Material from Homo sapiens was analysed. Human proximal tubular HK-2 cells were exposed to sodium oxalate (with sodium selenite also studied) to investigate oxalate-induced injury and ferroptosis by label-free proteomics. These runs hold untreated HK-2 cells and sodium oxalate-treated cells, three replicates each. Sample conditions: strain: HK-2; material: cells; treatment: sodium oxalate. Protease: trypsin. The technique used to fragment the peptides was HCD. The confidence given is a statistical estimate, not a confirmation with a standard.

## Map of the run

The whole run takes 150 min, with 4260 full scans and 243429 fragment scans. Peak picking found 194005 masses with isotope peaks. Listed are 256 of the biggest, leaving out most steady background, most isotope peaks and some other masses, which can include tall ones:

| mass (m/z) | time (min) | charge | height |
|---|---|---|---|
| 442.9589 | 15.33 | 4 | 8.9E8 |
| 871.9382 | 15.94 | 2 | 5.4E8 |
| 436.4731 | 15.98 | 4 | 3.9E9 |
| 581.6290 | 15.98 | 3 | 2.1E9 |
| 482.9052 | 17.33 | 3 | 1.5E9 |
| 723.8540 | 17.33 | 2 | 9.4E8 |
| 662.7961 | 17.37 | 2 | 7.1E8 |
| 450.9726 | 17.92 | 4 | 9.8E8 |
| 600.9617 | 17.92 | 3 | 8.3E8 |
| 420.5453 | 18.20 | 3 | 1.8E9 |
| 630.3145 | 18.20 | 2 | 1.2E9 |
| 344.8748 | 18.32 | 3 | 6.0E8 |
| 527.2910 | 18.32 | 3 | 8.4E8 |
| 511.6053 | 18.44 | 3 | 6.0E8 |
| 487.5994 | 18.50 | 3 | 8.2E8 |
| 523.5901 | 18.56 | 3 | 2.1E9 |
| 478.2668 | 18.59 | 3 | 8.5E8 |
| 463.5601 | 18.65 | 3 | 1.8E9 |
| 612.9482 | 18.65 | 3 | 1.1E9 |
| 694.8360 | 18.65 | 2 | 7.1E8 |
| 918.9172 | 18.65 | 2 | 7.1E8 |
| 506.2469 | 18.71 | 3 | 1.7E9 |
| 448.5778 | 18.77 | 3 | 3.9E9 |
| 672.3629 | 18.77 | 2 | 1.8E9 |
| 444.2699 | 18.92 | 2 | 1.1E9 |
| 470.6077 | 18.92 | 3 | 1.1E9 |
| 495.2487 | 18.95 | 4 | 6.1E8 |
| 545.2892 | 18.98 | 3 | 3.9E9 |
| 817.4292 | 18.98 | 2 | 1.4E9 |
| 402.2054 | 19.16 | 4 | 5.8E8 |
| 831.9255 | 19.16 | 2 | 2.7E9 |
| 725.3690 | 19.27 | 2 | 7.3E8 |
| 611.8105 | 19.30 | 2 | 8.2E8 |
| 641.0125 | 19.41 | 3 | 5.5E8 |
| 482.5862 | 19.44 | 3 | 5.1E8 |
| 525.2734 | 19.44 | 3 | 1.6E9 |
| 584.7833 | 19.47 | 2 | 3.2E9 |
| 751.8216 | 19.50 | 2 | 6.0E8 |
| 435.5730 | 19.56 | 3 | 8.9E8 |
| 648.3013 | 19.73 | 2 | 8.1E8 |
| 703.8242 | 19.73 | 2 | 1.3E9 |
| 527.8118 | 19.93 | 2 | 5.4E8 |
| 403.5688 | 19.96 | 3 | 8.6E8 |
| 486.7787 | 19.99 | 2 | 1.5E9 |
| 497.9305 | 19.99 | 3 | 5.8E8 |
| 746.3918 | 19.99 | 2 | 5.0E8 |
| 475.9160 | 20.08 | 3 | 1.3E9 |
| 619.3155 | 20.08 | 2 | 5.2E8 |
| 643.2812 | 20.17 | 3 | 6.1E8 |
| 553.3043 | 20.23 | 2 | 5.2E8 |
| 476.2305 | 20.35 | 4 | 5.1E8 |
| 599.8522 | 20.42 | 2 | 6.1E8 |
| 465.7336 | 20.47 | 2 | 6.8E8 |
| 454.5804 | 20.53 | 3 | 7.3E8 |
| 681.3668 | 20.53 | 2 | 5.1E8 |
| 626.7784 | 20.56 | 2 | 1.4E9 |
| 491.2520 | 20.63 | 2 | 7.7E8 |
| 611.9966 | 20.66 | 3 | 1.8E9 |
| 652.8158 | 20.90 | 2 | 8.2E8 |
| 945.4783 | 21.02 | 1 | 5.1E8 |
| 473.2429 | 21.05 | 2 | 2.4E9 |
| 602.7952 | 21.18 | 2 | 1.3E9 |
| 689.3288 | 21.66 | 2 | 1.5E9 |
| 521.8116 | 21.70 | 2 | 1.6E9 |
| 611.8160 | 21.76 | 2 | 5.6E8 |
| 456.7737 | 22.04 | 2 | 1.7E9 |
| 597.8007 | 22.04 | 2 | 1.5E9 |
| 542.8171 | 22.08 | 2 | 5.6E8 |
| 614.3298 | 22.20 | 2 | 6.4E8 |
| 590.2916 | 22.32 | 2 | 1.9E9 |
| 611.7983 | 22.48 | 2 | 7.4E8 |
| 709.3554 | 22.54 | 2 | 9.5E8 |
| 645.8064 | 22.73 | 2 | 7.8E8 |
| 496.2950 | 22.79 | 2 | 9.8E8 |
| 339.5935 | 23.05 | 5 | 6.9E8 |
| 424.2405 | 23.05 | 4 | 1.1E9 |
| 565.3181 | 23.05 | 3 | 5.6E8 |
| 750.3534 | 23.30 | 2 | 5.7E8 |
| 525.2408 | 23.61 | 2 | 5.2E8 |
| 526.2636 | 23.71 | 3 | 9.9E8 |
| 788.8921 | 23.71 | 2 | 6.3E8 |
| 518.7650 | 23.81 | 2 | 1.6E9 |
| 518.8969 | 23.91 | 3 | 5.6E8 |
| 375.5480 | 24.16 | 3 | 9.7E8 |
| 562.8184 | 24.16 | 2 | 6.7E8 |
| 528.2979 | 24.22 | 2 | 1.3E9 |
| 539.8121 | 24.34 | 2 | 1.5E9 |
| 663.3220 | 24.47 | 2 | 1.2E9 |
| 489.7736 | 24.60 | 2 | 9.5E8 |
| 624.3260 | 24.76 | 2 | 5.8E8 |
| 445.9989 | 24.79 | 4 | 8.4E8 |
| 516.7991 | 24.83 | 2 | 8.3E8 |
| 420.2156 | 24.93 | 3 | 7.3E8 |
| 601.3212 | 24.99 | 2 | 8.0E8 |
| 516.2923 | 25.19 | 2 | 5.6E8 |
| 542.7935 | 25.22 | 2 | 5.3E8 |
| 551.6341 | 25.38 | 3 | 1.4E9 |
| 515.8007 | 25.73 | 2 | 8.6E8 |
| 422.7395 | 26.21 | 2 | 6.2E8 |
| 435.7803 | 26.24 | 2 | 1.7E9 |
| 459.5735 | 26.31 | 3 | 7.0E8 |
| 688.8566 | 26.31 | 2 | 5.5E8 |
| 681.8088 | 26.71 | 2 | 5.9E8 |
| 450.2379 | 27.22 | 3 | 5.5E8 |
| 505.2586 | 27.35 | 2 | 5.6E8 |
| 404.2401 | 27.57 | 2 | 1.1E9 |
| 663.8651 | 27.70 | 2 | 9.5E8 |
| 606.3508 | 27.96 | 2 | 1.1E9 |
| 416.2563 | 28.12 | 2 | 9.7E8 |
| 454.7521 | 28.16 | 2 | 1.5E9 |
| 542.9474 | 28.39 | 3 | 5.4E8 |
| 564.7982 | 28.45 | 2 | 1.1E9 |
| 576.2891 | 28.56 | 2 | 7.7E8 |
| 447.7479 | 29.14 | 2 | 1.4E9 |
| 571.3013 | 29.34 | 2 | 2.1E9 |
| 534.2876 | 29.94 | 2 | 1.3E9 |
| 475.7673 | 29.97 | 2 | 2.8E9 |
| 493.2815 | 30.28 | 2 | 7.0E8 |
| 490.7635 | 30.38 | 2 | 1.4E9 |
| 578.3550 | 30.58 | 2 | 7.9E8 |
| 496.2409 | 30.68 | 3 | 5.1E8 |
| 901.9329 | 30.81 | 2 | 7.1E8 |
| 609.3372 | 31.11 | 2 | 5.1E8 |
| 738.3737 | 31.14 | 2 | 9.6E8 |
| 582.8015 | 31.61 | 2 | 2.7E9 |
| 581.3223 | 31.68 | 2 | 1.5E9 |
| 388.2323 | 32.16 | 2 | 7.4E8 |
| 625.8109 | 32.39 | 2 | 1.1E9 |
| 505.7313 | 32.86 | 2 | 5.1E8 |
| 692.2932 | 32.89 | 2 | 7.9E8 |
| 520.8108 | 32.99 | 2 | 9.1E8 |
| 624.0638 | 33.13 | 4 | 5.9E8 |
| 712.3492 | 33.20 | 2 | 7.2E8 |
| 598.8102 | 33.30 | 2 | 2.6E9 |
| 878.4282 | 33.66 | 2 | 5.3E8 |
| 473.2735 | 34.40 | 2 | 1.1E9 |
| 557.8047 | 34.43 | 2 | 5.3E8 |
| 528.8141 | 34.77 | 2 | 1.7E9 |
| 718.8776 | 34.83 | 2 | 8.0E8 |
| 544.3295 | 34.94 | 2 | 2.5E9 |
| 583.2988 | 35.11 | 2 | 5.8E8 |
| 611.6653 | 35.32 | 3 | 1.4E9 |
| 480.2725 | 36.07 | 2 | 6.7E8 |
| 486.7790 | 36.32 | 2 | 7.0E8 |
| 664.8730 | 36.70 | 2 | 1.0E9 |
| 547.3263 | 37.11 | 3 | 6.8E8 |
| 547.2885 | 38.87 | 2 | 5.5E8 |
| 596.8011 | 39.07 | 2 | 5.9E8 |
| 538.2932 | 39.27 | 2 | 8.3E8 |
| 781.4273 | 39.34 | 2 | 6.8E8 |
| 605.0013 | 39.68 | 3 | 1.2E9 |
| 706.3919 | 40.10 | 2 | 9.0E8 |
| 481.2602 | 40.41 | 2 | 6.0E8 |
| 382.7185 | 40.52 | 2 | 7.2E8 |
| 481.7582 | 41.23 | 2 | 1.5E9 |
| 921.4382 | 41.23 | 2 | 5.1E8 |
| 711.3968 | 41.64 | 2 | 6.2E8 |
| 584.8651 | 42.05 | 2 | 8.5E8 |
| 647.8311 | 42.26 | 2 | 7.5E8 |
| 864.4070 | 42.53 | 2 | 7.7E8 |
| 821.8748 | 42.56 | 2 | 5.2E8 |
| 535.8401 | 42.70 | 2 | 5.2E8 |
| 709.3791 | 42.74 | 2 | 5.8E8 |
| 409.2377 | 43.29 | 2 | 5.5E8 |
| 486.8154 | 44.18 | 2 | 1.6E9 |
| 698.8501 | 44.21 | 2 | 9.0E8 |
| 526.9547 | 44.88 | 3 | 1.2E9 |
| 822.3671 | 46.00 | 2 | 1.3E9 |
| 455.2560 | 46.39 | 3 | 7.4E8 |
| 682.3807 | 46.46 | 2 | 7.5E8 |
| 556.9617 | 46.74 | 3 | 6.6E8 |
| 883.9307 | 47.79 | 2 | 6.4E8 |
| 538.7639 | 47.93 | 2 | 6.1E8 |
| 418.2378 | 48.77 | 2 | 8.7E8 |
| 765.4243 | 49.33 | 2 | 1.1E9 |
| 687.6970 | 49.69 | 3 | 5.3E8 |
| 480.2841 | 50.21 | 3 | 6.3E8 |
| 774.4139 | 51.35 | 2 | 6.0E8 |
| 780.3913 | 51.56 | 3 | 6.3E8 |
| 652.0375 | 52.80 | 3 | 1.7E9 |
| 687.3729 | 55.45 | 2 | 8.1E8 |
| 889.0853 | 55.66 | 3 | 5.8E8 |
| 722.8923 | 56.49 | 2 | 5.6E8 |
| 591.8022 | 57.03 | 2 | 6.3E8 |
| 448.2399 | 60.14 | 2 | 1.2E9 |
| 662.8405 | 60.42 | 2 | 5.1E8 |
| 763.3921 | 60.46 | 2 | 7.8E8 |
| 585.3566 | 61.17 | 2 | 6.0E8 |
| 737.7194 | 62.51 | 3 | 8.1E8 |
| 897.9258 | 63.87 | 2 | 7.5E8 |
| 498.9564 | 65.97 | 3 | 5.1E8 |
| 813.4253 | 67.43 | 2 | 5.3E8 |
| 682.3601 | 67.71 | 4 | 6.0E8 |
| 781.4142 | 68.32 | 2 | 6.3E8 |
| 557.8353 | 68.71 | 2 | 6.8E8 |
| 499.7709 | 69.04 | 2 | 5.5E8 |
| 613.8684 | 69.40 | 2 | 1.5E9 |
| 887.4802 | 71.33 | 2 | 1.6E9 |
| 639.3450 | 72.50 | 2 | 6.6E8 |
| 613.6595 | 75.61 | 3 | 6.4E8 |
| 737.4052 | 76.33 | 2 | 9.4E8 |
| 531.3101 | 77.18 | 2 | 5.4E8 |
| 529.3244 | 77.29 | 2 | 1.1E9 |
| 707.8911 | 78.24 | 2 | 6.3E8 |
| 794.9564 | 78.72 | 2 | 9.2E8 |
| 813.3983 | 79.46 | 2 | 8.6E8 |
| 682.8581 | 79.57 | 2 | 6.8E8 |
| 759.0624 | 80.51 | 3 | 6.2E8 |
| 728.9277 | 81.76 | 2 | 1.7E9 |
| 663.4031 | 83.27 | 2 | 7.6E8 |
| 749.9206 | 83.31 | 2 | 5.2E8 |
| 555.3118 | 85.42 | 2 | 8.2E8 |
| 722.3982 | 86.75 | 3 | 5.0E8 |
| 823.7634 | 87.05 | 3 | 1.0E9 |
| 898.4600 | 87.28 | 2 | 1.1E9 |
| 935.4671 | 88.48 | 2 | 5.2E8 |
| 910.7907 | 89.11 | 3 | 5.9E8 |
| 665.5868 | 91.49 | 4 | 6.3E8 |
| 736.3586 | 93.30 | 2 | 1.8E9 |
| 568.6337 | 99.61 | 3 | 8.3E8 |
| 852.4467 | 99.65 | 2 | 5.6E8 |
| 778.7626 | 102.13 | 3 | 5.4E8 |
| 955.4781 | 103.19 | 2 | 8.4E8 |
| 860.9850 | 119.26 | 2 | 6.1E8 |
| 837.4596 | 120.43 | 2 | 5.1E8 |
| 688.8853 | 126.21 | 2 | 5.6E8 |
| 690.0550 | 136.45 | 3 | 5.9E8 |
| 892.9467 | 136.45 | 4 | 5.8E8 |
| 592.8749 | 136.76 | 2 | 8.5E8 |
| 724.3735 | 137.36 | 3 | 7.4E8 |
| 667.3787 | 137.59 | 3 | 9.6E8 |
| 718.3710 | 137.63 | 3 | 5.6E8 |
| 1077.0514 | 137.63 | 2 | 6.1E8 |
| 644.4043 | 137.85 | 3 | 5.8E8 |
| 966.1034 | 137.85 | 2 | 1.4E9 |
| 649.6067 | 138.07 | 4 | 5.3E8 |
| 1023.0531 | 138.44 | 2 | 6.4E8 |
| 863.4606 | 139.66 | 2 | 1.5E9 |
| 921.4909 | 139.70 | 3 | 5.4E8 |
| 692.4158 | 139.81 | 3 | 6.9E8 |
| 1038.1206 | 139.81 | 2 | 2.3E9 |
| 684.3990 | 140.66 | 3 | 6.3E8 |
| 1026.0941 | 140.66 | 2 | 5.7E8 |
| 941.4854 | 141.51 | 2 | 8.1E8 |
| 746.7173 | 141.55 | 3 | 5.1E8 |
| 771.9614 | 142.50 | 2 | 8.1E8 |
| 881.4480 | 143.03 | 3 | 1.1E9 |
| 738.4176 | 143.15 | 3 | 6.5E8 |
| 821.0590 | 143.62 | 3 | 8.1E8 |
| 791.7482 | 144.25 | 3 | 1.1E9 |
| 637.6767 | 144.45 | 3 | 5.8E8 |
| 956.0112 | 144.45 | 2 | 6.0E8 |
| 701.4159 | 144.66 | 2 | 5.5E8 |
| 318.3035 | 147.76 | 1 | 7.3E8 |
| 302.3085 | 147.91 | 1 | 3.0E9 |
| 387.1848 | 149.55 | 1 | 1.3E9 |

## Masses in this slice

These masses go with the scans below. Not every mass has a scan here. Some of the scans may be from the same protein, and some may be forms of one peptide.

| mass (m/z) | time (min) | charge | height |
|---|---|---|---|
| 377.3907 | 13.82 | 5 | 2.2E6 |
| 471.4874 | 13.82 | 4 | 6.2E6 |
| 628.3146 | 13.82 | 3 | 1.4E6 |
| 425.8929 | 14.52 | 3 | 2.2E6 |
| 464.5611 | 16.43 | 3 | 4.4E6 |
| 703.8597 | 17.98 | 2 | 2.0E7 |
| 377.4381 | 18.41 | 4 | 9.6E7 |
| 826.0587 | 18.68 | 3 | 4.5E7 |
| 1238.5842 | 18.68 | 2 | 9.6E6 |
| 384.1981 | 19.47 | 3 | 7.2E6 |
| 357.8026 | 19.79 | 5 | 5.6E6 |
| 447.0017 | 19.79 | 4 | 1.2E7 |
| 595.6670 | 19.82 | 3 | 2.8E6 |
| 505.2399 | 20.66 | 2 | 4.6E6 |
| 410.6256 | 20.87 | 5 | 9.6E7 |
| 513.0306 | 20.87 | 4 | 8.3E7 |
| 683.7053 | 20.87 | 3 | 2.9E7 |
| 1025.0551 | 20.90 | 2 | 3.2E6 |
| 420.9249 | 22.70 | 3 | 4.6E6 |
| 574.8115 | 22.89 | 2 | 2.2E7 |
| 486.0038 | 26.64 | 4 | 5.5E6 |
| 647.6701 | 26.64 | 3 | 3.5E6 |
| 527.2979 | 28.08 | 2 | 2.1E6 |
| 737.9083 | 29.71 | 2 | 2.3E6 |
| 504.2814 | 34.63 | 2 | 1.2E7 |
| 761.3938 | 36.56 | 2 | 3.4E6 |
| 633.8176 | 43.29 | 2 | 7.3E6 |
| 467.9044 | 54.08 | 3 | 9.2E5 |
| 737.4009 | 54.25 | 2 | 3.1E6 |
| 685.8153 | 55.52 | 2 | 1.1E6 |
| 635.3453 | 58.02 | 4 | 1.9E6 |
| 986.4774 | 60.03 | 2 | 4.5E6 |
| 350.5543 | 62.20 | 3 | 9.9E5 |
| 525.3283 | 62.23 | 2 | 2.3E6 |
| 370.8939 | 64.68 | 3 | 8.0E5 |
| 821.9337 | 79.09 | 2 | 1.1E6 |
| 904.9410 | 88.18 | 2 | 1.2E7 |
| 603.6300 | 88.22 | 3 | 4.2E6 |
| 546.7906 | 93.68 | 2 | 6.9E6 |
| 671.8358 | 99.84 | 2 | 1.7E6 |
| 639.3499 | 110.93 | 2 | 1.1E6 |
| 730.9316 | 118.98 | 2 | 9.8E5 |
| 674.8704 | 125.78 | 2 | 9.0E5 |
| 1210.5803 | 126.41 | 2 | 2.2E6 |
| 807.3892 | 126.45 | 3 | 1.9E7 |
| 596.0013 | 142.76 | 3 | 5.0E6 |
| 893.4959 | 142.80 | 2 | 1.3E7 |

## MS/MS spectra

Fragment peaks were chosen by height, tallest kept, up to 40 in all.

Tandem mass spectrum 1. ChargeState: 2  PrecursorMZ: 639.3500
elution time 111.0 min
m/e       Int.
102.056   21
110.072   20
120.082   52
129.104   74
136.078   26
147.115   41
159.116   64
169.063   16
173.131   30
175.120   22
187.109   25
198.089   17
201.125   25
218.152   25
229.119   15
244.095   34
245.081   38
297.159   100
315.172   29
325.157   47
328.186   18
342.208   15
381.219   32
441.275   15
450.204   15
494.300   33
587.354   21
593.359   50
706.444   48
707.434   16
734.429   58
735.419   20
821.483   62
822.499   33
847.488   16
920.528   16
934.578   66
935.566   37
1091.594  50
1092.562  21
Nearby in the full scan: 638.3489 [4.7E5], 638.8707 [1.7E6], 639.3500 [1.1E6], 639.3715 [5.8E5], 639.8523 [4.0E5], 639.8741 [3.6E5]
Marked peaks: 175.12 y1, 587.35 y5, 734.43 y6, 1091.59 y9, 187.11 b2, 159.12 a2, 102.06 imm E, 120.08 imm F
Candidate: SVDELFAEIVR
Confidence in the match: confident
Source protein: Ras-related protein Rap-2b (RAP2B, P61225)

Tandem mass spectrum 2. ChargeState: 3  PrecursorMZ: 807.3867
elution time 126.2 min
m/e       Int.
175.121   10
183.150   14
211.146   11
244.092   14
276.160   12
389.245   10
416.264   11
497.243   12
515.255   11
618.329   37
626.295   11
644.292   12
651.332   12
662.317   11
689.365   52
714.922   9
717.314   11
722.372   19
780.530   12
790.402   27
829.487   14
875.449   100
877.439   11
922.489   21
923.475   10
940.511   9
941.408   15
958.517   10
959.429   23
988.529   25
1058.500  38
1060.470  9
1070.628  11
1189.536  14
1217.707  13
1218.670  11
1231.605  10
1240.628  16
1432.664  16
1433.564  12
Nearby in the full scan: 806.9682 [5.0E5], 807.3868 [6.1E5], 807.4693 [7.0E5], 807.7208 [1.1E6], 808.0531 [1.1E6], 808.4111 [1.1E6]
Marked peaks: 175.12 y1, 416.26 y3, 618.33 y5, 689.37 y6, 875.45 y7, 988.53 y8, 1231.61 y10, 959.43 b8, 1058.50 b9, 1189.54 b10, 722.37 y12-H2O^2, 941.41 b8-H2O
Candidate: ELHSEFSEVMNEIWASDQIR
Confidence in the match: fairly confident
Source protein: Trifunctional enzyme subunit alpha, mitochondrial (HADHA, P40939)

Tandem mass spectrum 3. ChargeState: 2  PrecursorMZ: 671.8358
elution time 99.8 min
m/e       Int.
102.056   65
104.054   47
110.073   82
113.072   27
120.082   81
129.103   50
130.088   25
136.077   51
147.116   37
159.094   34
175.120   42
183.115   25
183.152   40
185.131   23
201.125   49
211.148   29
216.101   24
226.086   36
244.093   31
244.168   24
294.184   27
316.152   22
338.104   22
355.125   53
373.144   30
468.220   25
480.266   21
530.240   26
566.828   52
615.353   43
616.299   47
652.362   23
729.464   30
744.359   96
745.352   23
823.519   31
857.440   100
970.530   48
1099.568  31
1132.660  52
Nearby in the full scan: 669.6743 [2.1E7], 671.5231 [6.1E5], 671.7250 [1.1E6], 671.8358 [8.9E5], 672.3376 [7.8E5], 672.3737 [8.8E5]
Marked peaks: 175.12 y1, 616.30 y4, 744.36 y5, 857.44 y6, 970.53 y7, 1099.57 y8, 244.09 b2, 373.14 b3, 468.22 y3-NH3, 226.09 b2-H2O, 355.13 b3-H2O, 102.06 a1, 216.10 a2, 104.05 imm M, 120.08 imm F, 136.08 imm Y
Candidate: ENELLQMFYR
Confidence in the match: confident
Source protein: Coronin-2A (CORO2A, Q92828)

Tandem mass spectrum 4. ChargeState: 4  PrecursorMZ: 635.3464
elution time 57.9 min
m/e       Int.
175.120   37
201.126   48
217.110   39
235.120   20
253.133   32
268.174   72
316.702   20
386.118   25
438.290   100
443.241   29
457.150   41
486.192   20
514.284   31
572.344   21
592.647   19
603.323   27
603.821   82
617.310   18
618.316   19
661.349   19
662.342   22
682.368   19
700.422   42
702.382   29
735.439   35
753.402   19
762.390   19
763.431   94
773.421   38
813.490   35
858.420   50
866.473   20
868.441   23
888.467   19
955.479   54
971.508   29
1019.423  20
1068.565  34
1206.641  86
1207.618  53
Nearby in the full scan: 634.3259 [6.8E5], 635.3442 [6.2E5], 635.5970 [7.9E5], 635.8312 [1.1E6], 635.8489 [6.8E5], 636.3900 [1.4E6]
Marked peaks: 175.12 y1, 682.37 y5, 753.40 y6, 866.47 y7, 1206.64 y10, 603.82 y10^2, 888.47 y16^2, 592.65 y16^3, 438.29 b4, 268.17 b5^2, 316.70 b6^2, 763.43 b7, 735.44 a7
Candidate: RAPLPPMPASQSVPQDLAHIQER
Confidence in the match: fairly confident
Source protein: Cordon-bleu protein-like 1 (COBLL1, Q53SF7)

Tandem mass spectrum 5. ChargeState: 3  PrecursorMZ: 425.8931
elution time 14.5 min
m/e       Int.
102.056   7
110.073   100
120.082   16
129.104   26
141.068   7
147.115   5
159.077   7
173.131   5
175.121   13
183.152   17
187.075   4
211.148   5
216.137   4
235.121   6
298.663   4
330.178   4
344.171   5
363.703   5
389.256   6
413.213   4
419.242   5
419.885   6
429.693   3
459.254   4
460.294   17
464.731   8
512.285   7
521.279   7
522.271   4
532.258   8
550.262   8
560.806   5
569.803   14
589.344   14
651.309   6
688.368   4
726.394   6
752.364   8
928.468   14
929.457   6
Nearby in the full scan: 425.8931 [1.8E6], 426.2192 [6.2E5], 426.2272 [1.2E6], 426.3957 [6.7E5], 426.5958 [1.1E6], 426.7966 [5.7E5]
Marked peaks: 175.12 y1, 389.26 y3, 460.29 y4, 589.34 y5, 726.39 y6, 363.70 y6^2, 928.47 y8, 464.73 y8^2, 521.28 y9^2, 569.80 y10^2, 235.12 b2, 550.26 b5, 344.17 b6^2, 560.81 y10-H2O^2, 532.26 b5-H2O, 522.27 a5, 419.89 prec-H2O^3, 183.15 internal-PI-CO, 211.15 internal-PI, 102.06 imm E, 110.07 imm H
Candidate: HPISDHEATLR
Confidence in the match: tentative
Runners-up: HPLSDHEATLR, tentative
The sequence fits with Ile and with Leu.
Source protein: HLA class I histocompatibility antigen, A alpha chain (HLA-A, P04439) (or a close relative)

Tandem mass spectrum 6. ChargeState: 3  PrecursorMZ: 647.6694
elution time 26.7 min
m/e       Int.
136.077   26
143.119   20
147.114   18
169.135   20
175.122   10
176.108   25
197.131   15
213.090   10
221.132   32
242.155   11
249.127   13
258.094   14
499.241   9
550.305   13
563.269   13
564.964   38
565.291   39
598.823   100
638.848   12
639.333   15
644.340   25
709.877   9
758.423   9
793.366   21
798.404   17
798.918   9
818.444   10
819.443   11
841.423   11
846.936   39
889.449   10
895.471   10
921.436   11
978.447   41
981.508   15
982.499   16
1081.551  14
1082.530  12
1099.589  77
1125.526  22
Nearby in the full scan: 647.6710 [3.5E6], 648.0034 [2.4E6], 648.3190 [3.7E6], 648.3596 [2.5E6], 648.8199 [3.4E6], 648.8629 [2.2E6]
Marked peaks: 147.11 y1, 758.42 y7, 1081.55 y10, 798.40 y14^2, 846.94 y15^2, 564.96 y15^3, 249.13 b2, 709.88 y13-NH3^2, 221.13 a2
Candidate: FTPC[+57.0215]QLLADHANSPNKK
Confidence in the match: fairly confident
Source protein: Trifunctional enzyme subunit alpha, mitochondrial (HADHA, P40939)

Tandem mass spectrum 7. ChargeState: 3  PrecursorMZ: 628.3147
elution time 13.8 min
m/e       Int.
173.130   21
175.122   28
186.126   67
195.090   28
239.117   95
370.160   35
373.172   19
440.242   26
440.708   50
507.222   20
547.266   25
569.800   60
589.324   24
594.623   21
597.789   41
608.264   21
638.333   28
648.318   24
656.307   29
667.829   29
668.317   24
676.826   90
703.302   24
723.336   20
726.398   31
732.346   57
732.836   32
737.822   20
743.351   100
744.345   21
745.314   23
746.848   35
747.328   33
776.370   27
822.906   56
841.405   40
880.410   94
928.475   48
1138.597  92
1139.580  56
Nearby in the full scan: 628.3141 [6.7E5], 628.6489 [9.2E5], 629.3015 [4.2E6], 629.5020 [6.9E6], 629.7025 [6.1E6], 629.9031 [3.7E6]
Marked peaks: 175.12 y1, 589.32 y5, 726.40 y6, 841.41 y7, 928.48 y8, 1138.60 y10, 569.80 y10^2, 638.33 y11^2, 822.91 y14^2, 594.62 y15^3, 239.12 b2, 370.16 b3, 608.26 b5, 745.31 b6, 373.17 b6^2, 186.13 y3-H2O^2, 703.30 b12-H2O^2, 507.22 internal-HMTH
Candidate: THMTHHPISDHEATLR
Confidence in the match: confident
Source protein: HLA class I histocompatibility antigen, A alpha chain (HLA-A, P04439) (or a close relative)

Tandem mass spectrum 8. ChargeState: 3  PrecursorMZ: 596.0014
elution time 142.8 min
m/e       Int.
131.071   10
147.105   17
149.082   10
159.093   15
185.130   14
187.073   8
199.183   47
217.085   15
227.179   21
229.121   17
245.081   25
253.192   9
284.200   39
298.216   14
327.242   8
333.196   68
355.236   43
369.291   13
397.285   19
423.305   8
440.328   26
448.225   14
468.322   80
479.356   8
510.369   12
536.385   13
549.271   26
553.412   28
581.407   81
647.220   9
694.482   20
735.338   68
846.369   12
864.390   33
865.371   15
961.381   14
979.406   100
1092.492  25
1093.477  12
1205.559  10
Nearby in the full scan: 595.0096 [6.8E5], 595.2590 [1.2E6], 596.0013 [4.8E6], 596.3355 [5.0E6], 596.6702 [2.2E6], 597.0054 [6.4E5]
Marked peaks: 333.20 y2, 448.23 y3, 549.27 y4, 735.34 y6, 864.39 y7, 979.41 y8, 1092.49 y9, 227.18 b2, 284.20 b3, 397.29 b4, 510.37 b5, 581.41 b6, 846.37 y7-H2O, 199.18 a2, 369.29 a4, 553.41 a6, 185.13 internal-LA, 187.07 internal-EG, 217.09 internal-TD, 229.12 internal-ID, 245.08 internal-DE, 298.22 internal-ILA, 355.24 internal-GILA, 159.09 imm W
Candidate: ILGILALIDEGETDWK
Confidence in the match: confident
Source protein: Inorganic pyrophosphatase 2, mitochondrial (PPA2, Q9H2U2)

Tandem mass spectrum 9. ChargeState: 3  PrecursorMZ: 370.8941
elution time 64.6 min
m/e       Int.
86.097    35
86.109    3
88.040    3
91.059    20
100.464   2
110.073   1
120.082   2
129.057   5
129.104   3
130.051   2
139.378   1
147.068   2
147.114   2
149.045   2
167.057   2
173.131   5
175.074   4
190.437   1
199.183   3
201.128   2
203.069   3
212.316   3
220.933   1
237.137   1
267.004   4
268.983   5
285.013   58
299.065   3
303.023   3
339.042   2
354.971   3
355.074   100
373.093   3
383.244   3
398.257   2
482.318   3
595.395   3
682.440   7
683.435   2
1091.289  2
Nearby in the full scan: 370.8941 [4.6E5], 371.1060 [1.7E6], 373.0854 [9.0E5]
Marked peaks: 147.11 y1, 383.24 y3, 482.32 y4, 595.40 y5, 682.44 y6, 398.26 y7^2, 203.07 b2, 129.10 y1-H2O, 88.04 a1, 175.07 a2, 86.10 imm L/I, 110.07 imm H
Candidate: DSILSIVHVK
Confidence in the match: confident
Source protein: C-Jun-amino-terminal kinase-interacting protein 4 (SPAG9, O60271)

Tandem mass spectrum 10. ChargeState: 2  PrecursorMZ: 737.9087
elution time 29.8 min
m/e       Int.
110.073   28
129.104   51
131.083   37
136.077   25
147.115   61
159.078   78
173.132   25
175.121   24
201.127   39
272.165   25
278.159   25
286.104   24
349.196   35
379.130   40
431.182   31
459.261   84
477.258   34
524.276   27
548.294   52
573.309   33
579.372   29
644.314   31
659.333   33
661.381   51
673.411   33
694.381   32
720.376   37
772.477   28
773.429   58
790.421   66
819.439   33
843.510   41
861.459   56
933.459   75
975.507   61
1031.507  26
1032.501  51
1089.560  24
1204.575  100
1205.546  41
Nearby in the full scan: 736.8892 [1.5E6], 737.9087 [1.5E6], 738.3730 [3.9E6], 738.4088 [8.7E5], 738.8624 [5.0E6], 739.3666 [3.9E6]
Marked peaks: 147.12 y1, 673.41 y6, 772.48 y7, 843.51 y8, 129.10 y1-H2O, 286.10 b3-H2O
Candidate: DTSASAVAVGLK[+43.0058]QGK
Confidence in the match: doubtful
Runners-up: DTSASAVAVGLKQGK[+43.0058], doubtful
Localization is not certain.
Source protein: Trifunctional enzyme subunit alpha, mitochondrial (HADHA, P40939), if the peptide is right

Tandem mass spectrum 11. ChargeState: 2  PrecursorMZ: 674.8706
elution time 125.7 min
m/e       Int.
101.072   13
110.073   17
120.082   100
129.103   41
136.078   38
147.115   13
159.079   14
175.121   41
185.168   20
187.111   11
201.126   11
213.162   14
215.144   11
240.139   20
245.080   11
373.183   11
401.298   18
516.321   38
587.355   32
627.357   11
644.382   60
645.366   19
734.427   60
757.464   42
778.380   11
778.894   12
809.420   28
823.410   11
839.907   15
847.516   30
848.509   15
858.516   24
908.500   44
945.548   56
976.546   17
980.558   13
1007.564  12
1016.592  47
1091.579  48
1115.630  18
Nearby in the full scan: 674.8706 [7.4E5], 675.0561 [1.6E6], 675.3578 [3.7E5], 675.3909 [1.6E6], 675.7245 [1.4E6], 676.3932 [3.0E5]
Relative to scan 1, this peptide measures about 71.04 Da heavier. The peaks in common include that scan's y1, y5, y6 and y9.
Marked peaks: 175.12 y1, 516.32 y4, 587.36 y5, 734.43 y6, 847.52 y7, 976.55 y8, 1091.58 y9, 159.08 b2, 373.18 b4, 240.14 b3-H2O, 120.08 imm F
Candidate: ASVDELFAEIVR
Confidence in the match: confident
Source protein: Ras-related protein Rap-2b (RAP2B, P61225)

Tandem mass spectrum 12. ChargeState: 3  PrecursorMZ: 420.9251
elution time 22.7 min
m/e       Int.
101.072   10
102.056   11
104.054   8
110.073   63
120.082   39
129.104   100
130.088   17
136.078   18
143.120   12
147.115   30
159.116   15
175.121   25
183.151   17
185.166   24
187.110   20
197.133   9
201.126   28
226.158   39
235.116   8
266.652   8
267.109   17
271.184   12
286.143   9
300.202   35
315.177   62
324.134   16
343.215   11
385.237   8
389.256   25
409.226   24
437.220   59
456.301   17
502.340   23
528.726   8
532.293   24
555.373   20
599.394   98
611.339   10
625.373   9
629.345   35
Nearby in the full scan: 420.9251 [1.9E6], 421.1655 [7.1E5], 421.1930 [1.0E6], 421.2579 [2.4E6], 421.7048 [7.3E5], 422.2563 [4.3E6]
Marked peaks: 175.12 y1, 389.26 y3, 502.34 y4, 599.39 y5, 300.20 y5^2, 267.11 b2, 324.13 b3, 437.22 b4, 409.23 a4, 102.06 imm E, 110.07 imm H
Candidate: HEGLPKPLTLR
Confidence in the match: confident
Source protein: HLA class I histocompatibility antigen, A alpha chain (HLA-A, P04439) (or a close relative)

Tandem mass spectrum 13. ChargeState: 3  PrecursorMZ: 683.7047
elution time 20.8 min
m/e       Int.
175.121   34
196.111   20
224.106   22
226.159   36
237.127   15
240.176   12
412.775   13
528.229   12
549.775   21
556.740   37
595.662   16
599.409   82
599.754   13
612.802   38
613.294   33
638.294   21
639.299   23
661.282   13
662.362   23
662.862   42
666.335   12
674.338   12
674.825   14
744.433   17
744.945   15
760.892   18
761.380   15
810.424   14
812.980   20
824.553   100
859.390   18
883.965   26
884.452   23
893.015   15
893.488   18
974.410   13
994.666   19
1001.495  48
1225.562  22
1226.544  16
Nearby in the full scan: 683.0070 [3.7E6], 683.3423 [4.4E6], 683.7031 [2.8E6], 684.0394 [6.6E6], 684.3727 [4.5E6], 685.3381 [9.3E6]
Marked peaks: 175.12 y1, 824.55 y7, 412.78 y7^2, 994.67 y9, 812.98 y14^2, 595.66 y15^3, 661.28 b5, 528.23 b8^2, 556.74 b9^2, 1225.56 b10, 237.13 a2
Candidate: YTC[+57.0215]HVQHEGLPKPLTLR
Confidence in the match: fairly confident
Source protein: HLA class I histocompatibility antigen, A alpha chain (HLA-A, P04439) (or a close relative)

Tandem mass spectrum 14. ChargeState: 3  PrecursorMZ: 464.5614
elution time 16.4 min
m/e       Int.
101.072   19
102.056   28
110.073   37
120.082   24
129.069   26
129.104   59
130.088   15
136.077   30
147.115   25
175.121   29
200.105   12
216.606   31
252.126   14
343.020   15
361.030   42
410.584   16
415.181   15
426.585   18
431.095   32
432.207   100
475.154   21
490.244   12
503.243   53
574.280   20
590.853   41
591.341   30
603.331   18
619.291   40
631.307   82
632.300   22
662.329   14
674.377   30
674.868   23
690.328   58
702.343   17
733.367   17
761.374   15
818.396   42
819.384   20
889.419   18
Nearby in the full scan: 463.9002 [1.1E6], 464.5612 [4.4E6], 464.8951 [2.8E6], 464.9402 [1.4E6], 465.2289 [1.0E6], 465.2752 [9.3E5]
Marked peaks: 175.12 y1, 432.21 y3, 216.61 y3^2, 503.24 y4, 252.13 y4^2, 574.28 y5, 631.31 y6, 702.34 y7, 490.24 b4, 619.29 b5, 690.33 b6, 761.37 b7, 818.40 b8, 889.42 b9, 415.18 y3-NH3, 662.33 a6, 733.37 a7, 101.07 internal-AG-CO, 129.07 internal-AG, 200.11 internal-AAG, 102.06 imm E, 120.08 imm F
Candidate: GRFEEAAGAAPC[+57.0215]R
Confidence in the match: confident
Source protein: Transducin beta-like protein 2 (TBL2, Q9Y4P3)

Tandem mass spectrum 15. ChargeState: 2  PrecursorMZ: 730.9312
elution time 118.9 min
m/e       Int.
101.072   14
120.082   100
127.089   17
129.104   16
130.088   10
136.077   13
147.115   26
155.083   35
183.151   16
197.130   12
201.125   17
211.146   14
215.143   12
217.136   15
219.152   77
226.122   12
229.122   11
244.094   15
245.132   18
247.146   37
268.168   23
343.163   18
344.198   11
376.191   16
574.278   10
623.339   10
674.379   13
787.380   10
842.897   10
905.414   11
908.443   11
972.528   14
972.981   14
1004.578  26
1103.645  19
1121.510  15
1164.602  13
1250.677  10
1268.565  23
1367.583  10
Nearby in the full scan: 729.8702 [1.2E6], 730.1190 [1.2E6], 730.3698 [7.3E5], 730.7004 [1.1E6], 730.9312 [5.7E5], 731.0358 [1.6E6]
Marked peaks: 147.12 y1, 1004.58 y9, 1103.65 y10, 674.38 y12^2, 211.15 b2, 129.10 y1-H2O, 130.09 y1-NH3, 183.15 a2, 344.20 internal-PFV, 120.08 imm F
Candidate: IPFVSTDIINTLK
Confidence in the match: fairly confident
Source protein: Cordon-bleu protein-like 1 (COBLL1, Q53SF7)

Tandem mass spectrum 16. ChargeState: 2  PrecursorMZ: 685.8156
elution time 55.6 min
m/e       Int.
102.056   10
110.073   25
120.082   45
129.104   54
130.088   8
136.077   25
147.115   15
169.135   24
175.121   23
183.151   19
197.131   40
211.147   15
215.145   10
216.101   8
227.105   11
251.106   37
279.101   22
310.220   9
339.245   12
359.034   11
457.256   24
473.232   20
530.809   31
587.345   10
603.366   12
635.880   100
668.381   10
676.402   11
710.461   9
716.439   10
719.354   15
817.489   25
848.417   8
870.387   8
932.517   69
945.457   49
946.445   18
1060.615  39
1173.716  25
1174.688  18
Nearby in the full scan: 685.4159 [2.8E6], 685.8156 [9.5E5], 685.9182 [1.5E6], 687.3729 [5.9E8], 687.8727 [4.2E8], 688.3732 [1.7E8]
Marked peaks: 175.12 y1, 457.26 y4, 719.35 y6, 945.46 y8, 473.23 y8^2, 279.10 b2, 251.11 a2, 102.06 imm E, 120.08 imm F, 136.08 imm Y
Candidate: DYFPEFDGPQR
Confidence in the match: confident
Source protein: Guanine nucleotide-binding protein subunit alpha-11 (GNA11, P29992)

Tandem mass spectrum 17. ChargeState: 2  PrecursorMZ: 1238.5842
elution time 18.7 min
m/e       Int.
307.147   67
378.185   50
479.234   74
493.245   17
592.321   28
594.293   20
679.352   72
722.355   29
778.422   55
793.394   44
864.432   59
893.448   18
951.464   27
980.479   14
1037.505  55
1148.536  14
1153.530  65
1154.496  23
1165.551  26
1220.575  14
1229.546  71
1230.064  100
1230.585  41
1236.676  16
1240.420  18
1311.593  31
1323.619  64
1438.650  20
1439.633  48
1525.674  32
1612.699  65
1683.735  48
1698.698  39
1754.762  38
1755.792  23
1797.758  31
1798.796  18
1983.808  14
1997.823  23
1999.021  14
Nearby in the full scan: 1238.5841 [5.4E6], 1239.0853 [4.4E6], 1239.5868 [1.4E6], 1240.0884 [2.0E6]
Marked peaks: 307.15 y2, 378.19 y3, 479.23 y4, 592.32 y5, 679.35 y6, 778.42 y7, 893.45 y8, 980.48 y9, 1037.51 y10, 1165.55 y11, 1323.62 y13, 1438.65 y14, 1525.67 y15, 1612.70 y16, 1683.74 y17, 493.25 b5, 594.29 b6, 722.36 b7, 793.39 b8, 864.43 b9, 951.46 b10, 1153.53 b12, 1311.59 b14, 1439.63 b15, 1698.70 b18, 1148.54 y11-NH3, 1229.55 prec-H2O^2, 1230.06 prec-NH3^2
Candidate: KGGSYTQAASSDSAQGSDVSLTAC[+57.0215]K
Confidence in the match: confident
Source protein: HLA class I histocompatibility antigen, A alpha chain (HLA-A, P04439)

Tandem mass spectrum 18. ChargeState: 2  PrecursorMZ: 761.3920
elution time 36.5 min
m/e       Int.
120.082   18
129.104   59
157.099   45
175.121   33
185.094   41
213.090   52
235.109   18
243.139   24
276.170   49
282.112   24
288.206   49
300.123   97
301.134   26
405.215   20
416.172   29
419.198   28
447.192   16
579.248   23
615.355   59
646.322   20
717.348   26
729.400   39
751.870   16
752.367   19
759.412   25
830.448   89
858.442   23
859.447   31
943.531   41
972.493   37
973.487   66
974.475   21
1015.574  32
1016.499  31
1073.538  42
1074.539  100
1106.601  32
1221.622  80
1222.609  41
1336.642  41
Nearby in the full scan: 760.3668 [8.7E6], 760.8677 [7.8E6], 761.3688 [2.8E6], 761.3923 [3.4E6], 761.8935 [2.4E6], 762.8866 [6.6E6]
Marked peaks: 175.12 y1, 288.21 y2, 646.32 y5, 759.41 y6, 830.45 y7, 943.53 y8, 1106.60 y9, 1221.62 y10, 579.25 b5, 858.44 b8-H2O, 972.49 b9-H2O
Candidate: DGKDYIALNEDLR
Confidence in the match: leaning
Runners-up: DGKDYLALNEDLR, doubtful
The sequence fits with Ile and with Leu.
Source protein: HLA class I histocompatibility antigen, A alpha chain (HLA-A, P04439) (or a close relative)

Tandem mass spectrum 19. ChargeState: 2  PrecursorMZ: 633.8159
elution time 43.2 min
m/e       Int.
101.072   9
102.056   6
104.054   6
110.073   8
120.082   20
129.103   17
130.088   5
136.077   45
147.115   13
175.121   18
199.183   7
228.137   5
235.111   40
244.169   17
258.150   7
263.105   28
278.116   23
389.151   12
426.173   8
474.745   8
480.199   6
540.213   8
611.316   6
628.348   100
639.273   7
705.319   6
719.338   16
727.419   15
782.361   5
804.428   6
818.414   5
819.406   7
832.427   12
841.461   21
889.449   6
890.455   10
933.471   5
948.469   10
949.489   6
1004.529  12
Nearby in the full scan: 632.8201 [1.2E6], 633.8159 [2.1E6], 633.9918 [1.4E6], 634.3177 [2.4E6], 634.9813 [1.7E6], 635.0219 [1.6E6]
Marked peaks: 175.12 y1, 628.35 y5, 727.42 y6, 841.46 y7, 1004.53 y8, 263.11 b2, 426.17 b3, 540.21 b4, 611.32 y5-NH3, 235.11 a2, 278.12 internal-YN, 101.07 imm Q, 120.08 imm F, 136.08 imm Y
Candidate: DFYNVPIQDR
Confidence in the match: confident
Source protein: Large ribosomal subunit protein mL50 (MRPL50, Q8N5N7)

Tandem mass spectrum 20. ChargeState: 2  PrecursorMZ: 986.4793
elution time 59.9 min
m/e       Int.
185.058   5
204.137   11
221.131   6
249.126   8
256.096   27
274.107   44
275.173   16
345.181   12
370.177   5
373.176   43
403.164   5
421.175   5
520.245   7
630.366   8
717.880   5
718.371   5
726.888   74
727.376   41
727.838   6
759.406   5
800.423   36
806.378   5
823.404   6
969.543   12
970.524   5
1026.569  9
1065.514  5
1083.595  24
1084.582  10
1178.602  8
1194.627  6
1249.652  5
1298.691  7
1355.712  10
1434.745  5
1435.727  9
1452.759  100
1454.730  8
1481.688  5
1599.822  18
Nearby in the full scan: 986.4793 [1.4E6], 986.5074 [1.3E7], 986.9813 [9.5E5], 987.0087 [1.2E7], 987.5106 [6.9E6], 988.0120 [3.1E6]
Marked peaks: 806.38 y6, 1481.69 y13, 249.13 b2, 221.13 a2
Candidate: TFLETSTDTAVTNEWEK
Confidence in the match: tentative
Source protein: Band 4.1-like protein 3 (EPB41L3, Q9Y2J2), if the peptide is right

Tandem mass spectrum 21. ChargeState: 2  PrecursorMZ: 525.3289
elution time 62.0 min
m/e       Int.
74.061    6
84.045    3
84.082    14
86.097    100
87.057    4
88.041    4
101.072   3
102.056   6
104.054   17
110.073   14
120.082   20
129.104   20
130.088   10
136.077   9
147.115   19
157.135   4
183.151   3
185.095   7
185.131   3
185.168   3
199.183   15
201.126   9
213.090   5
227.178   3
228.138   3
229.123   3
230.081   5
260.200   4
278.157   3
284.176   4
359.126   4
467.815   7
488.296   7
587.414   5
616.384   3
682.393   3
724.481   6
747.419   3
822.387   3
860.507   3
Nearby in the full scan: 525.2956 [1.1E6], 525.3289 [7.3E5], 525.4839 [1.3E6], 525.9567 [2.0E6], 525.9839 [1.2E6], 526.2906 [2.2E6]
Marked peaks: 147.12 y1, 260.20 y2, 724.48 y6, 467.82 y8^2, 213.09 b2, 129.10 y1-H2O, 130.09 y1-NH3, 88.04 a1, 185.10 a2, 199.18 internal-LL-CO, 227.18 internal-LL, 74.06 imm T, 84.08 imm K-NH3, 86.10 imm L/I, 110.07 imm H
Candidate: DPLHTLLLK
Confidence in the match: confident
Source protein: Cordon-bleu protein-like 1 (COBLL1, Q53SF7)

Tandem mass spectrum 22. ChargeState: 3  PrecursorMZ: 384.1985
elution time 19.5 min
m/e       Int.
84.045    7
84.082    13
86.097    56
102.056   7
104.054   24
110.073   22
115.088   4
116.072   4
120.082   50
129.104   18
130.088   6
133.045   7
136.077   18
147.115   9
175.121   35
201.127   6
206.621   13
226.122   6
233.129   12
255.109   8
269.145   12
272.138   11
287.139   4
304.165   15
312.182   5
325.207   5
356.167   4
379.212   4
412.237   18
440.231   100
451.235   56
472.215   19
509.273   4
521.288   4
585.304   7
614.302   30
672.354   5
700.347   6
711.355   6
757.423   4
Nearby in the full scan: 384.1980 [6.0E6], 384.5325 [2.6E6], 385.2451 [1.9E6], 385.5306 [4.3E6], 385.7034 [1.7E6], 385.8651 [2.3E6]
Marked peaks: 175.12 y1, 304.17 y2, 451.24 y3, 226.12 y3^2, 614.30 y4, 711.36 y5, 272.14 b2, 440.23 b4, 269.15 b5^2, 700.35 b6, 287.14 y2-NH3, 509.27 y8-H2O^2, 255.11 b2-NH3, 412.24 a4, 672.35 a6, 84.05 imm E-H2O, 102.06 imm E, 120.08 imm F, 136.08 imm Y
Candidate: DRPAPYFER
Confidence in the match: confident
Source protein: Band 4.1-like protein 3 (EPB41L3, Q9Y2J2)

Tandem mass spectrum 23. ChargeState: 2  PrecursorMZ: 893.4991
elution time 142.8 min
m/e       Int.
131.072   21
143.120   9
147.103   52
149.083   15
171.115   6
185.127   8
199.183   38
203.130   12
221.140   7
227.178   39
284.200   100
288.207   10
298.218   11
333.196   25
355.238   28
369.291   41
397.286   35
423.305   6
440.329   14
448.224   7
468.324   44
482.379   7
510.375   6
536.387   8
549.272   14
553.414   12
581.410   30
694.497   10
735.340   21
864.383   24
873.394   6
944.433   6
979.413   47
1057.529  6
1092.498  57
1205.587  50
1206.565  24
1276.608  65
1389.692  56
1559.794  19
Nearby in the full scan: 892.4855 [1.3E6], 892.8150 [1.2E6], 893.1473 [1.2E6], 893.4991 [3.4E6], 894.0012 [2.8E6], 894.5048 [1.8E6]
The same neutral mass as scan 8, at another charge and at about the same time. Shared peaks include scan 8's b6, y2, y3, y4, y6, y7, y8 and y9.
Marked peaks: 333.20 y2, 448.22 y3, 549.27 y4, 735.34 y6, 864.38 y7, 979.41 y8, 1092.50 y9, 1205.59 y10, 227.18 b2, 284.20 b3, 397.29 b4, 510.38 b5, 581.41 b6, 694.50 b7, 199.18 a2, 369.29 a4, 482.38 a5, 553.41 a6, 143.12 internal-LG-CO, 171.12 internal-LG, 298.22 internal-ILA, 355.24 internal-GILA
Candidate: ILGILALIDEGETDWK
Confidence in the match: confident
Source protein: Inorganic pyrophosphatase 2, mitochondrial (PPA2, Q9H2U2)

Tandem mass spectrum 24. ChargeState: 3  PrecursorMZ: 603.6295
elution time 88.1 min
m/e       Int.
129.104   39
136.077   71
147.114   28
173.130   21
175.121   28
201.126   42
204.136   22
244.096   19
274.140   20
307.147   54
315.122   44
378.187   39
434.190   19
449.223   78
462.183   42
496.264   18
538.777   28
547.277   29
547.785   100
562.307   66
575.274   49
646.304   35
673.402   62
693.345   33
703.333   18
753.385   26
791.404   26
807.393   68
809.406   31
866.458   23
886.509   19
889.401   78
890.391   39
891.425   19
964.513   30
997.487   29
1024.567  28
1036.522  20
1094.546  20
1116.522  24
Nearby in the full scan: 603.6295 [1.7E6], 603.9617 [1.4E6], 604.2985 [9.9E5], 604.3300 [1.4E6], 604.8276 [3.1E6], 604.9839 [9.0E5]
Marked peaks: 147.11 y1, 307.15 y2, 378.19 y3, 449.22 y4, 562.31 y5, 693.35 y6, 807.39 y7, 462.18 b4, 575.27 b5, 646.30 b6, 703.33 b7, 889.40 b9, 1116.52 b11, 129.10 y1-H2O, 434.19 a4, 547.28 a5, 244.10 internal-GAD
Candidate: PGC[+57.0215]FIAGADINMLAAC[+57.0215]K
Confidence in the match: confident
Source protein: Trifunctional enzyme subunit alpha, mitochondrial (HADHA, P40939)

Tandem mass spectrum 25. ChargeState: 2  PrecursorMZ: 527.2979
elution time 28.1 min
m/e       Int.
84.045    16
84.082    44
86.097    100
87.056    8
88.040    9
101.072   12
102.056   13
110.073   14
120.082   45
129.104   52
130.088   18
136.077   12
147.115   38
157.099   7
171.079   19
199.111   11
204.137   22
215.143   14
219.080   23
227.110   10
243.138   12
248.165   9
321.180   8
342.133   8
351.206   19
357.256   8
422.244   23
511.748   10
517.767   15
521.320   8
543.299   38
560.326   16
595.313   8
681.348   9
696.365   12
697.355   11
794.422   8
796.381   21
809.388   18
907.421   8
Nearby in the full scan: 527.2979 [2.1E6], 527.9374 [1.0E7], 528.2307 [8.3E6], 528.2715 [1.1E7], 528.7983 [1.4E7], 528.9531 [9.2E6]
Marked peaks: -
Candidate: none found

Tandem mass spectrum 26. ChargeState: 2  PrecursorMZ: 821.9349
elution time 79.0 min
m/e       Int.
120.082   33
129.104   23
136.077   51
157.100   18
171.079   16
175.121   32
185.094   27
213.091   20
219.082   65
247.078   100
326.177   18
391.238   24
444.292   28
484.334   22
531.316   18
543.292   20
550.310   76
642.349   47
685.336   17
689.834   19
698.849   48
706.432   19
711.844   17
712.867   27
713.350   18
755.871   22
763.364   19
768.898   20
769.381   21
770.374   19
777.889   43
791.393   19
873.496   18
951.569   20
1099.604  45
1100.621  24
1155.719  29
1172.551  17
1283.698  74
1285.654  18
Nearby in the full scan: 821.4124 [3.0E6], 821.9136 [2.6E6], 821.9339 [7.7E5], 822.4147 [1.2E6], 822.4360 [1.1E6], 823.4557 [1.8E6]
Marked peaks: 444.29 y4, 531.32 y5, 873.50 y8, 1099.60 y10, 550.31 y10^2, 1283.70 y12, 642.35 y12^2, 247.08 b2, 129.10 y1-H2O, 219.08 a2
Candidate: DMLPSPEQTLSPLSK
Confidence in the match: fairly confident
Source protein: Cordon-bleu protein-like 1 (COBLL1, Q53SF7)

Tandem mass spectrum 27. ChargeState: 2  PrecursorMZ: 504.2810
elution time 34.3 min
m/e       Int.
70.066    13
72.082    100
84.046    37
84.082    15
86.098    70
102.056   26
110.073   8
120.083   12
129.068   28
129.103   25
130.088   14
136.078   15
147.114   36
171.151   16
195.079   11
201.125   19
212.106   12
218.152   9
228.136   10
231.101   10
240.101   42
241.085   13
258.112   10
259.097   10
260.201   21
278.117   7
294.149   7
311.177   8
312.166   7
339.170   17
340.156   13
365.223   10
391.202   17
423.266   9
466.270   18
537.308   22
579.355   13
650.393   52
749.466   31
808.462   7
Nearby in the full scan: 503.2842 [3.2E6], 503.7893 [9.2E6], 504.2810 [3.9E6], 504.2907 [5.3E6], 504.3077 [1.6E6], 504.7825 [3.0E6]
Marked peaks: 147.11 y1, 218.15 y2, 365.22 y3, 466.27 y4, 579.36 y5, 650.39 y6, 749.47 y7, 259.10 b2, 129.10 y1-H2O, 130.09 y1-NH3, 201.13 y2-NH3, 241.09 b2-H2O, 340.16 b3-H2O, 102.06 a1, 231.10 a2, 72.08 imm V, 84.05 imm E-H2O, 84.08 imm K-NH3, 86.10 imm L/I, 120.08 imm F
Candidate: EEVAITFAK
Confidence in the match: confident
Source protein: Trifunctional enzyme subunit alpha, mitochondrial (HADHA, P40939)

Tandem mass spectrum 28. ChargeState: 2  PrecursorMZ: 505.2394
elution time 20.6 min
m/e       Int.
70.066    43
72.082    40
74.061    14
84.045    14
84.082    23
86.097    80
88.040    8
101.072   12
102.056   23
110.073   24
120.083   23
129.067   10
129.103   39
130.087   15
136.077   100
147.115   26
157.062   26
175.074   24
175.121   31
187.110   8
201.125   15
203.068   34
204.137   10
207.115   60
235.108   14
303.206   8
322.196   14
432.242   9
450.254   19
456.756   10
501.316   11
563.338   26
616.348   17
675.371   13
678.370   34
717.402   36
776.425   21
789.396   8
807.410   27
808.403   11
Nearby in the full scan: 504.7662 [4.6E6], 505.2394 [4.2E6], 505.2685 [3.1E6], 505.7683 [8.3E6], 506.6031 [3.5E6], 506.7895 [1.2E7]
Marked peaks: 175.12 y1, 322.20 y2, 450.25 y3, 563.34 y4, 678.37 y5, 807.41 y6, 203.07 b2, 432.24 y3-H2O, 789.40 y6-H2O, 175.07 a2, 84.05 imm E-H2O, 86.10 imm L/I, 88.04 imm D, 101.07 imm Q, 102.06 imm E, 120.08 imm F
Candidate: SDEDIQFR
Confidence in the match: confident
Source protein: Trifunctional enzyme subunit alpha, mitochondrial (HADHA, P40939)

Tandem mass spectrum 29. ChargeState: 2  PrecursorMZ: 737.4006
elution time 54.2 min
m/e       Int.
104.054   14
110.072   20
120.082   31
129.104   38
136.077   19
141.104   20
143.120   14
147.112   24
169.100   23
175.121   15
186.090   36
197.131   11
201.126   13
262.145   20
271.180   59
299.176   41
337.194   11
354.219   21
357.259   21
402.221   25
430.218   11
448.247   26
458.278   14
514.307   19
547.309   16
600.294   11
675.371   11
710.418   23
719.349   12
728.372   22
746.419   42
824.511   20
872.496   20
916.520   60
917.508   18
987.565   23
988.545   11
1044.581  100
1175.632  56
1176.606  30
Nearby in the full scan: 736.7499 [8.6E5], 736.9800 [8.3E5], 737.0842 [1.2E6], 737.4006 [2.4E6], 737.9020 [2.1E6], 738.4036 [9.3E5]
Marked peaks: 147.11 y1, 262.15 y2, 448.25 y4, 547.31 y5, 675.37 y6, 746.42 y7, 916.52 y9, 987.57 y10, 1044.58 y11, 1175.63 y12, 186.09 b3, 299.18 b4, 430.22 b5, 728.37 b9, 129.10 y1-H2O, 271.18 a4, 402.22 a5, 104.05 imm M
Candidate: GAGLMGAGIAQVSVDK
Confidence in the match: confident
Source protein: Trifunctional enzyme subunit alpha, mitochondrial (HADHA, P40939)

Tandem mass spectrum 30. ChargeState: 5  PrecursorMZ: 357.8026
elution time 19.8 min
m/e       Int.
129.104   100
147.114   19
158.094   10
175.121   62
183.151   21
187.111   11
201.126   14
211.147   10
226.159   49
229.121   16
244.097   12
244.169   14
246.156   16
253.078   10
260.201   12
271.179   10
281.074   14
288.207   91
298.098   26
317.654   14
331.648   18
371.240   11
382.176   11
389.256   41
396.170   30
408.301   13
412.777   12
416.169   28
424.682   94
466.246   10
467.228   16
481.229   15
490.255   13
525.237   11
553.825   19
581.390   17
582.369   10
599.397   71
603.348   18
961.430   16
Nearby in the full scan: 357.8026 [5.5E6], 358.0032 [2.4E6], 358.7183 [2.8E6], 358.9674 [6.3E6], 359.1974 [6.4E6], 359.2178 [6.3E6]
Compared with scan 13, the neutral mass is about 264.12 Da lighter. The peaks in common include that scan's y1 and y7^2. Moved by the same mass, divided by the ion's charge: scan 13's b8^2 to 396.17 (b6^2 here), b9^2 to 424.68 (b7^2 here), b10 to 961.43 (b8 here).
Marked peaks: 175.12 y1, 288.21 y2, 389.26 y3, 599.40 y5, 412.78 y7^2, 298.10 b2, 525.24 b4, 331.65 b5^2, 396.17 b6^2, 424.68 b7^2, 961.43 b8, 481.23 b8^2, 466.25 b12^3, 158.09 y1-NH3, 271.18 y2-NH3, 371.24 y3-H2O, 581.39 y5-H2O, 582.37 y5-NH3, 416.17 b7-NH3^2, 183.15 internal-LP-CO, 211.15 internal-LP, 226.16 internal-PK
Candidate: C[+57.0215]HVQHEGLPKPLTLR
Confidence in the match: confident
Source protein: HLA class I histocompatibility antigen, A alpha chain (HLA-A, P04439) (or a close relative)

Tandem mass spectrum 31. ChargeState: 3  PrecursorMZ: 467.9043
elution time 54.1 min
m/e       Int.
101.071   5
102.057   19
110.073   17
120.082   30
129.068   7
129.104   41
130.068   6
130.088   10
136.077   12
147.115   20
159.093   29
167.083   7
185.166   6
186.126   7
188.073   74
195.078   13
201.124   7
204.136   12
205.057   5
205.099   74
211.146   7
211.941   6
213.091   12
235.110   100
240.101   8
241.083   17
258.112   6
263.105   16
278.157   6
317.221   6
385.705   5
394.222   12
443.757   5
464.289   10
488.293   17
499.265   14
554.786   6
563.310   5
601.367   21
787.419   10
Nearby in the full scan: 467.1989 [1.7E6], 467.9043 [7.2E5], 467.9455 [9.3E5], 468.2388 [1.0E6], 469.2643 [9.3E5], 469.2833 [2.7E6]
Marked peaks: 147.12 y1, 204.14 y2, 317.22 y3, 464.29 y4, 787.42 y6, 394.22 y6^2, 443.76 y7^2, 129.10 y1-H2O, 130.09 y1-NH3, 186.13 y2-H2O, 385.71 y6-NH3^2, 499.27 y8-NH3^2, 563.31 y9-H2O^2, 241.08 b2-H2O, 102.06 a1, 101.07 imm Q, 110.07 imm H, 120.08 imm F, 159.09 imm W
Candidate: EEEQVWHFLGK
Confidence in the match: confident
Source protein: Inorganic pyrophosphatase 2, mitochondrial (PPA2, Q9H2U2)

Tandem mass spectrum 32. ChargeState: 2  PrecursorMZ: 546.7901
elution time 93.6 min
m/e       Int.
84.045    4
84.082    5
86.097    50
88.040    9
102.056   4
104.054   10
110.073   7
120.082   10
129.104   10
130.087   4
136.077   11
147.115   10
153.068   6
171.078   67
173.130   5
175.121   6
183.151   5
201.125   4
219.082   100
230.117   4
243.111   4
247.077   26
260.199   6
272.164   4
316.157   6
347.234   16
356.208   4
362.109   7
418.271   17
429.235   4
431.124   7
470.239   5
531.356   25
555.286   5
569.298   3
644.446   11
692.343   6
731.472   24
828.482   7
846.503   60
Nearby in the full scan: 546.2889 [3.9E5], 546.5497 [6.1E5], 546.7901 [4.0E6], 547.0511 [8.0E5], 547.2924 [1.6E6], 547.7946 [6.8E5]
Marked peaks: 147.12 y1, 260.20 y2, 347.23 y3, 418.27 y4, 531.36 y5, 644.45 y6, 731.47 y7, 846.50 y8, 247.08 b2, 362.11 b3, 129.10 y1-H2O, 130.09 y1-NH3, 828.48 y8-H2O, 431.12 b4-H2O, 88.04 a1, 219.08 a2, 173.13 internal-SI-CO, 201.13 internal-SI, 272.16 internal-LAS, 316.16 internal-DSI, 84.08 imm K-NH3, 86.10 imm L/I, 104.05 imm M
Candidate: DMDSILASLK
Confidence in the match: confident
Source protein: Trifunctional enzyme subunit alpha, mitochondrial (HADHA, P40939)

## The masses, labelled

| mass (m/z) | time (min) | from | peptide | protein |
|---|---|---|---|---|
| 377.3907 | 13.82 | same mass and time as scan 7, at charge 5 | THMTHHPISDHEATLR | HLA-A (or a close relative) |
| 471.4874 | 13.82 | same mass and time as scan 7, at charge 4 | THMTHHPISDHEATLR | HLA-A (or a close relative) |
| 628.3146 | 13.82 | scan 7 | THMTHHPISDHEATLR | HLA-A (or a close relative) |
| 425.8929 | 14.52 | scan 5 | HPISDHEATLR (I or L uncertain) | HLA-A (or a close relative) |
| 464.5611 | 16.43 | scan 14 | GRFEEAAGAAPC[+57.0215]R | TBL2 |
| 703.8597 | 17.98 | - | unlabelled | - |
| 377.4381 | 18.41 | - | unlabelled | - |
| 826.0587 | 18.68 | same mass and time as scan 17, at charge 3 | KGGSYTQAASSDSAQGSDVSLTAC[+57.0215]K | HLA-A |
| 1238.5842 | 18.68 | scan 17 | KGGSYTQAASSDSAQGSDVSLTAC[+57.0215]K | HLA-A |
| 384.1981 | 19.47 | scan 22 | DRPAPYFER | EPB41L3 |
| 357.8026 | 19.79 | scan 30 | C[+57.0215]HVQHEGLPKPLTLR | HLA-A (or a close relative) |
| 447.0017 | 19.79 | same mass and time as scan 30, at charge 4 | C[+57.0215]HVQHEGLPKPLTLR | HLA-A (or a close relative) |
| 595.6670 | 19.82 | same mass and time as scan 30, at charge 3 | C[+57.0215]HVQHEGLPKPLTLR | HLA-A (or a close relative) |
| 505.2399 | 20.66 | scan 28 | SDEDIQFR | HADHA |
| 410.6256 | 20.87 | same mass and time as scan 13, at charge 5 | YTC[+57.0215]HVQHEGLPKPLTLR | HLA-A (or a close relative) |
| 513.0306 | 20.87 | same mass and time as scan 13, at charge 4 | YTC[+57.0215]HVQHEGLPKPLTLR | HLA-A (or a close relative) |
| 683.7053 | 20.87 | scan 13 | YTC[+57.0215]HVQHEGLPKPLTLR | HLA-A (or a close relative) |
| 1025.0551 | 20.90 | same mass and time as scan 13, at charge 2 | YTC[+57.0215]HVQHEGLPKPLTLR | HLA-A (or a close relative) |
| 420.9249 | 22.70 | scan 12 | HEGLPKPLTLR | HLA-A (or a close relative) |
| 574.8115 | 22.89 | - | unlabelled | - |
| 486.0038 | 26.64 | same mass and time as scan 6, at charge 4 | FTPC[+57.0215]QLLADHANSPNKK | HADHA |
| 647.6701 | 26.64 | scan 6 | FTPC[+57.0215]QLLADHANSPNKK | HADHA |
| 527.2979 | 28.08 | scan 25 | unlabelled | - |
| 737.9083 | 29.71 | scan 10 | DTSASAVAVGLK[+43.0058]QGK (only a guess) | HADHA, if the peptide is right |
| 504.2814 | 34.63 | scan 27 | EEVAITFAK | HADHA |
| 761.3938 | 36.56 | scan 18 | DGKDYIALNEDLR (I or L uncertain) | HLA-A (or a close relative) |
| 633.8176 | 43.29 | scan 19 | DFYNVPIQDR | MRPL50 |
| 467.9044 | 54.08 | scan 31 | EEEQVWHFLGK | PPA2 |
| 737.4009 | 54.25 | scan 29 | GAGLMGAGIAQVSVDK | HADHA |
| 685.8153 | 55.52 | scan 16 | DYFPEFDGPQR | GNA11 |
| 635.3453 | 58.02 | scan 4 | RAPLPPMPASQSVPQDLAHIQER | COBLL1 |
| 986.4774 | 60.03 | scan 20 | TFLETSTDTAVTNEWEK (uncertain) | EPB41L3, if the peptide is right |
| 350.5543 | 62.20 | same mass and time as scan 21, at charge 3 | DPLHTLLLK | COBLL1 |
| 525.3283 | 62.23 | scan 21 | DPLHTLLLK | COBLL1 |
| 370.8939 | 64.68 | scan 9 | DSILSIVHVK | SPAG9 |
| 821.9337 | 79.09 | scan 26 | DMLPSPEQTLSPLSK | COBLL1 |
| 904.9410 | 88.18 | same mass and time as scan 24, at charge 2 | PGC[+57.0215]FIAGADINMLAAC[+57.0215]K | HADHA |
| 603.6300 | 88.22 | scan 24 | PGC[+57.0215]FIAGADINMLAAC[+57.0215]K | HADHA |
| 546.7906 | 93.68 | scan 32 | DMDSILASLK | HADHA |
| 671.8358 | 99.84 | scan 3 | ENELLQMFYR | CORO2A |
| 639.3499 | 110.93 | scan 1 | SVDELFAEIVR | RAP2B |
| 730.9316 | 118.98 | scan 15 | IPFVSTDIINTLK | COBLL1 |
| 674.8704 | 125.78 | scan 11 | ASVDELFAEIVR | RAP2B |
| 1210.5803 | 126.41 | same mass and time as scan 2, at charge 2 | ELHSEFSEVMNEIWASDQIR | HADHA |
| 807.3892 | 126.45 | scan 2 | ELHSEFSEVMNEIWASDQIR | HADHA |
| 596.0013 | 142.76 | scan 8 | ILGILALIDEGETDWK | PPA2 |
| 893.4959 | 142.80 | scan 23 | ILGILALIDEGETDWK | PPA2 |

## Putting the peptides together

- Scans 1 and 11: 2 peptides of Ras-related protein Rap-2b (RAP2B, P61225). These scans cover residues 151-162 of its 183 residues.
- Scans 2, 6, 24, 27, 28, 29 and 32: 7 peptides of Trifunctional enzyme subunit alpha, mitochondrial (HADHA, P40939). These scans cover residues 67-86, 95-111, 241-249, 368-383, 651-660, 669-676 and 744-760 of its 763 residues. Scan 10 may belong here too.
- Scans 4, 15, 21 and 26: 4 peptides of Cordon-bleu protein-like 1 (COBLL1, Q53SF7). These scans cover residues 183-191, 294-316, 444-456 and 907-921 of its 1128 residues.
- Scans 5, 7, 12, 13, 17, 18 and 30: 7 peptides of HLA class I histocompatibility antigen, A alpha chain (HLA-A, P04439). These scans cover residues 143-155, 211-226, 281-297 and 340-364 of its 365 residues. 6 of the peptides could also come from a close relative.
- Scans 8, 23 and 31: 2 peptides of Inorganic pyrophosphatase 2, mitochondrial (PPA2, Q9H2U2). These scans cover residues 188-203 and 324-334 of its 334 residues.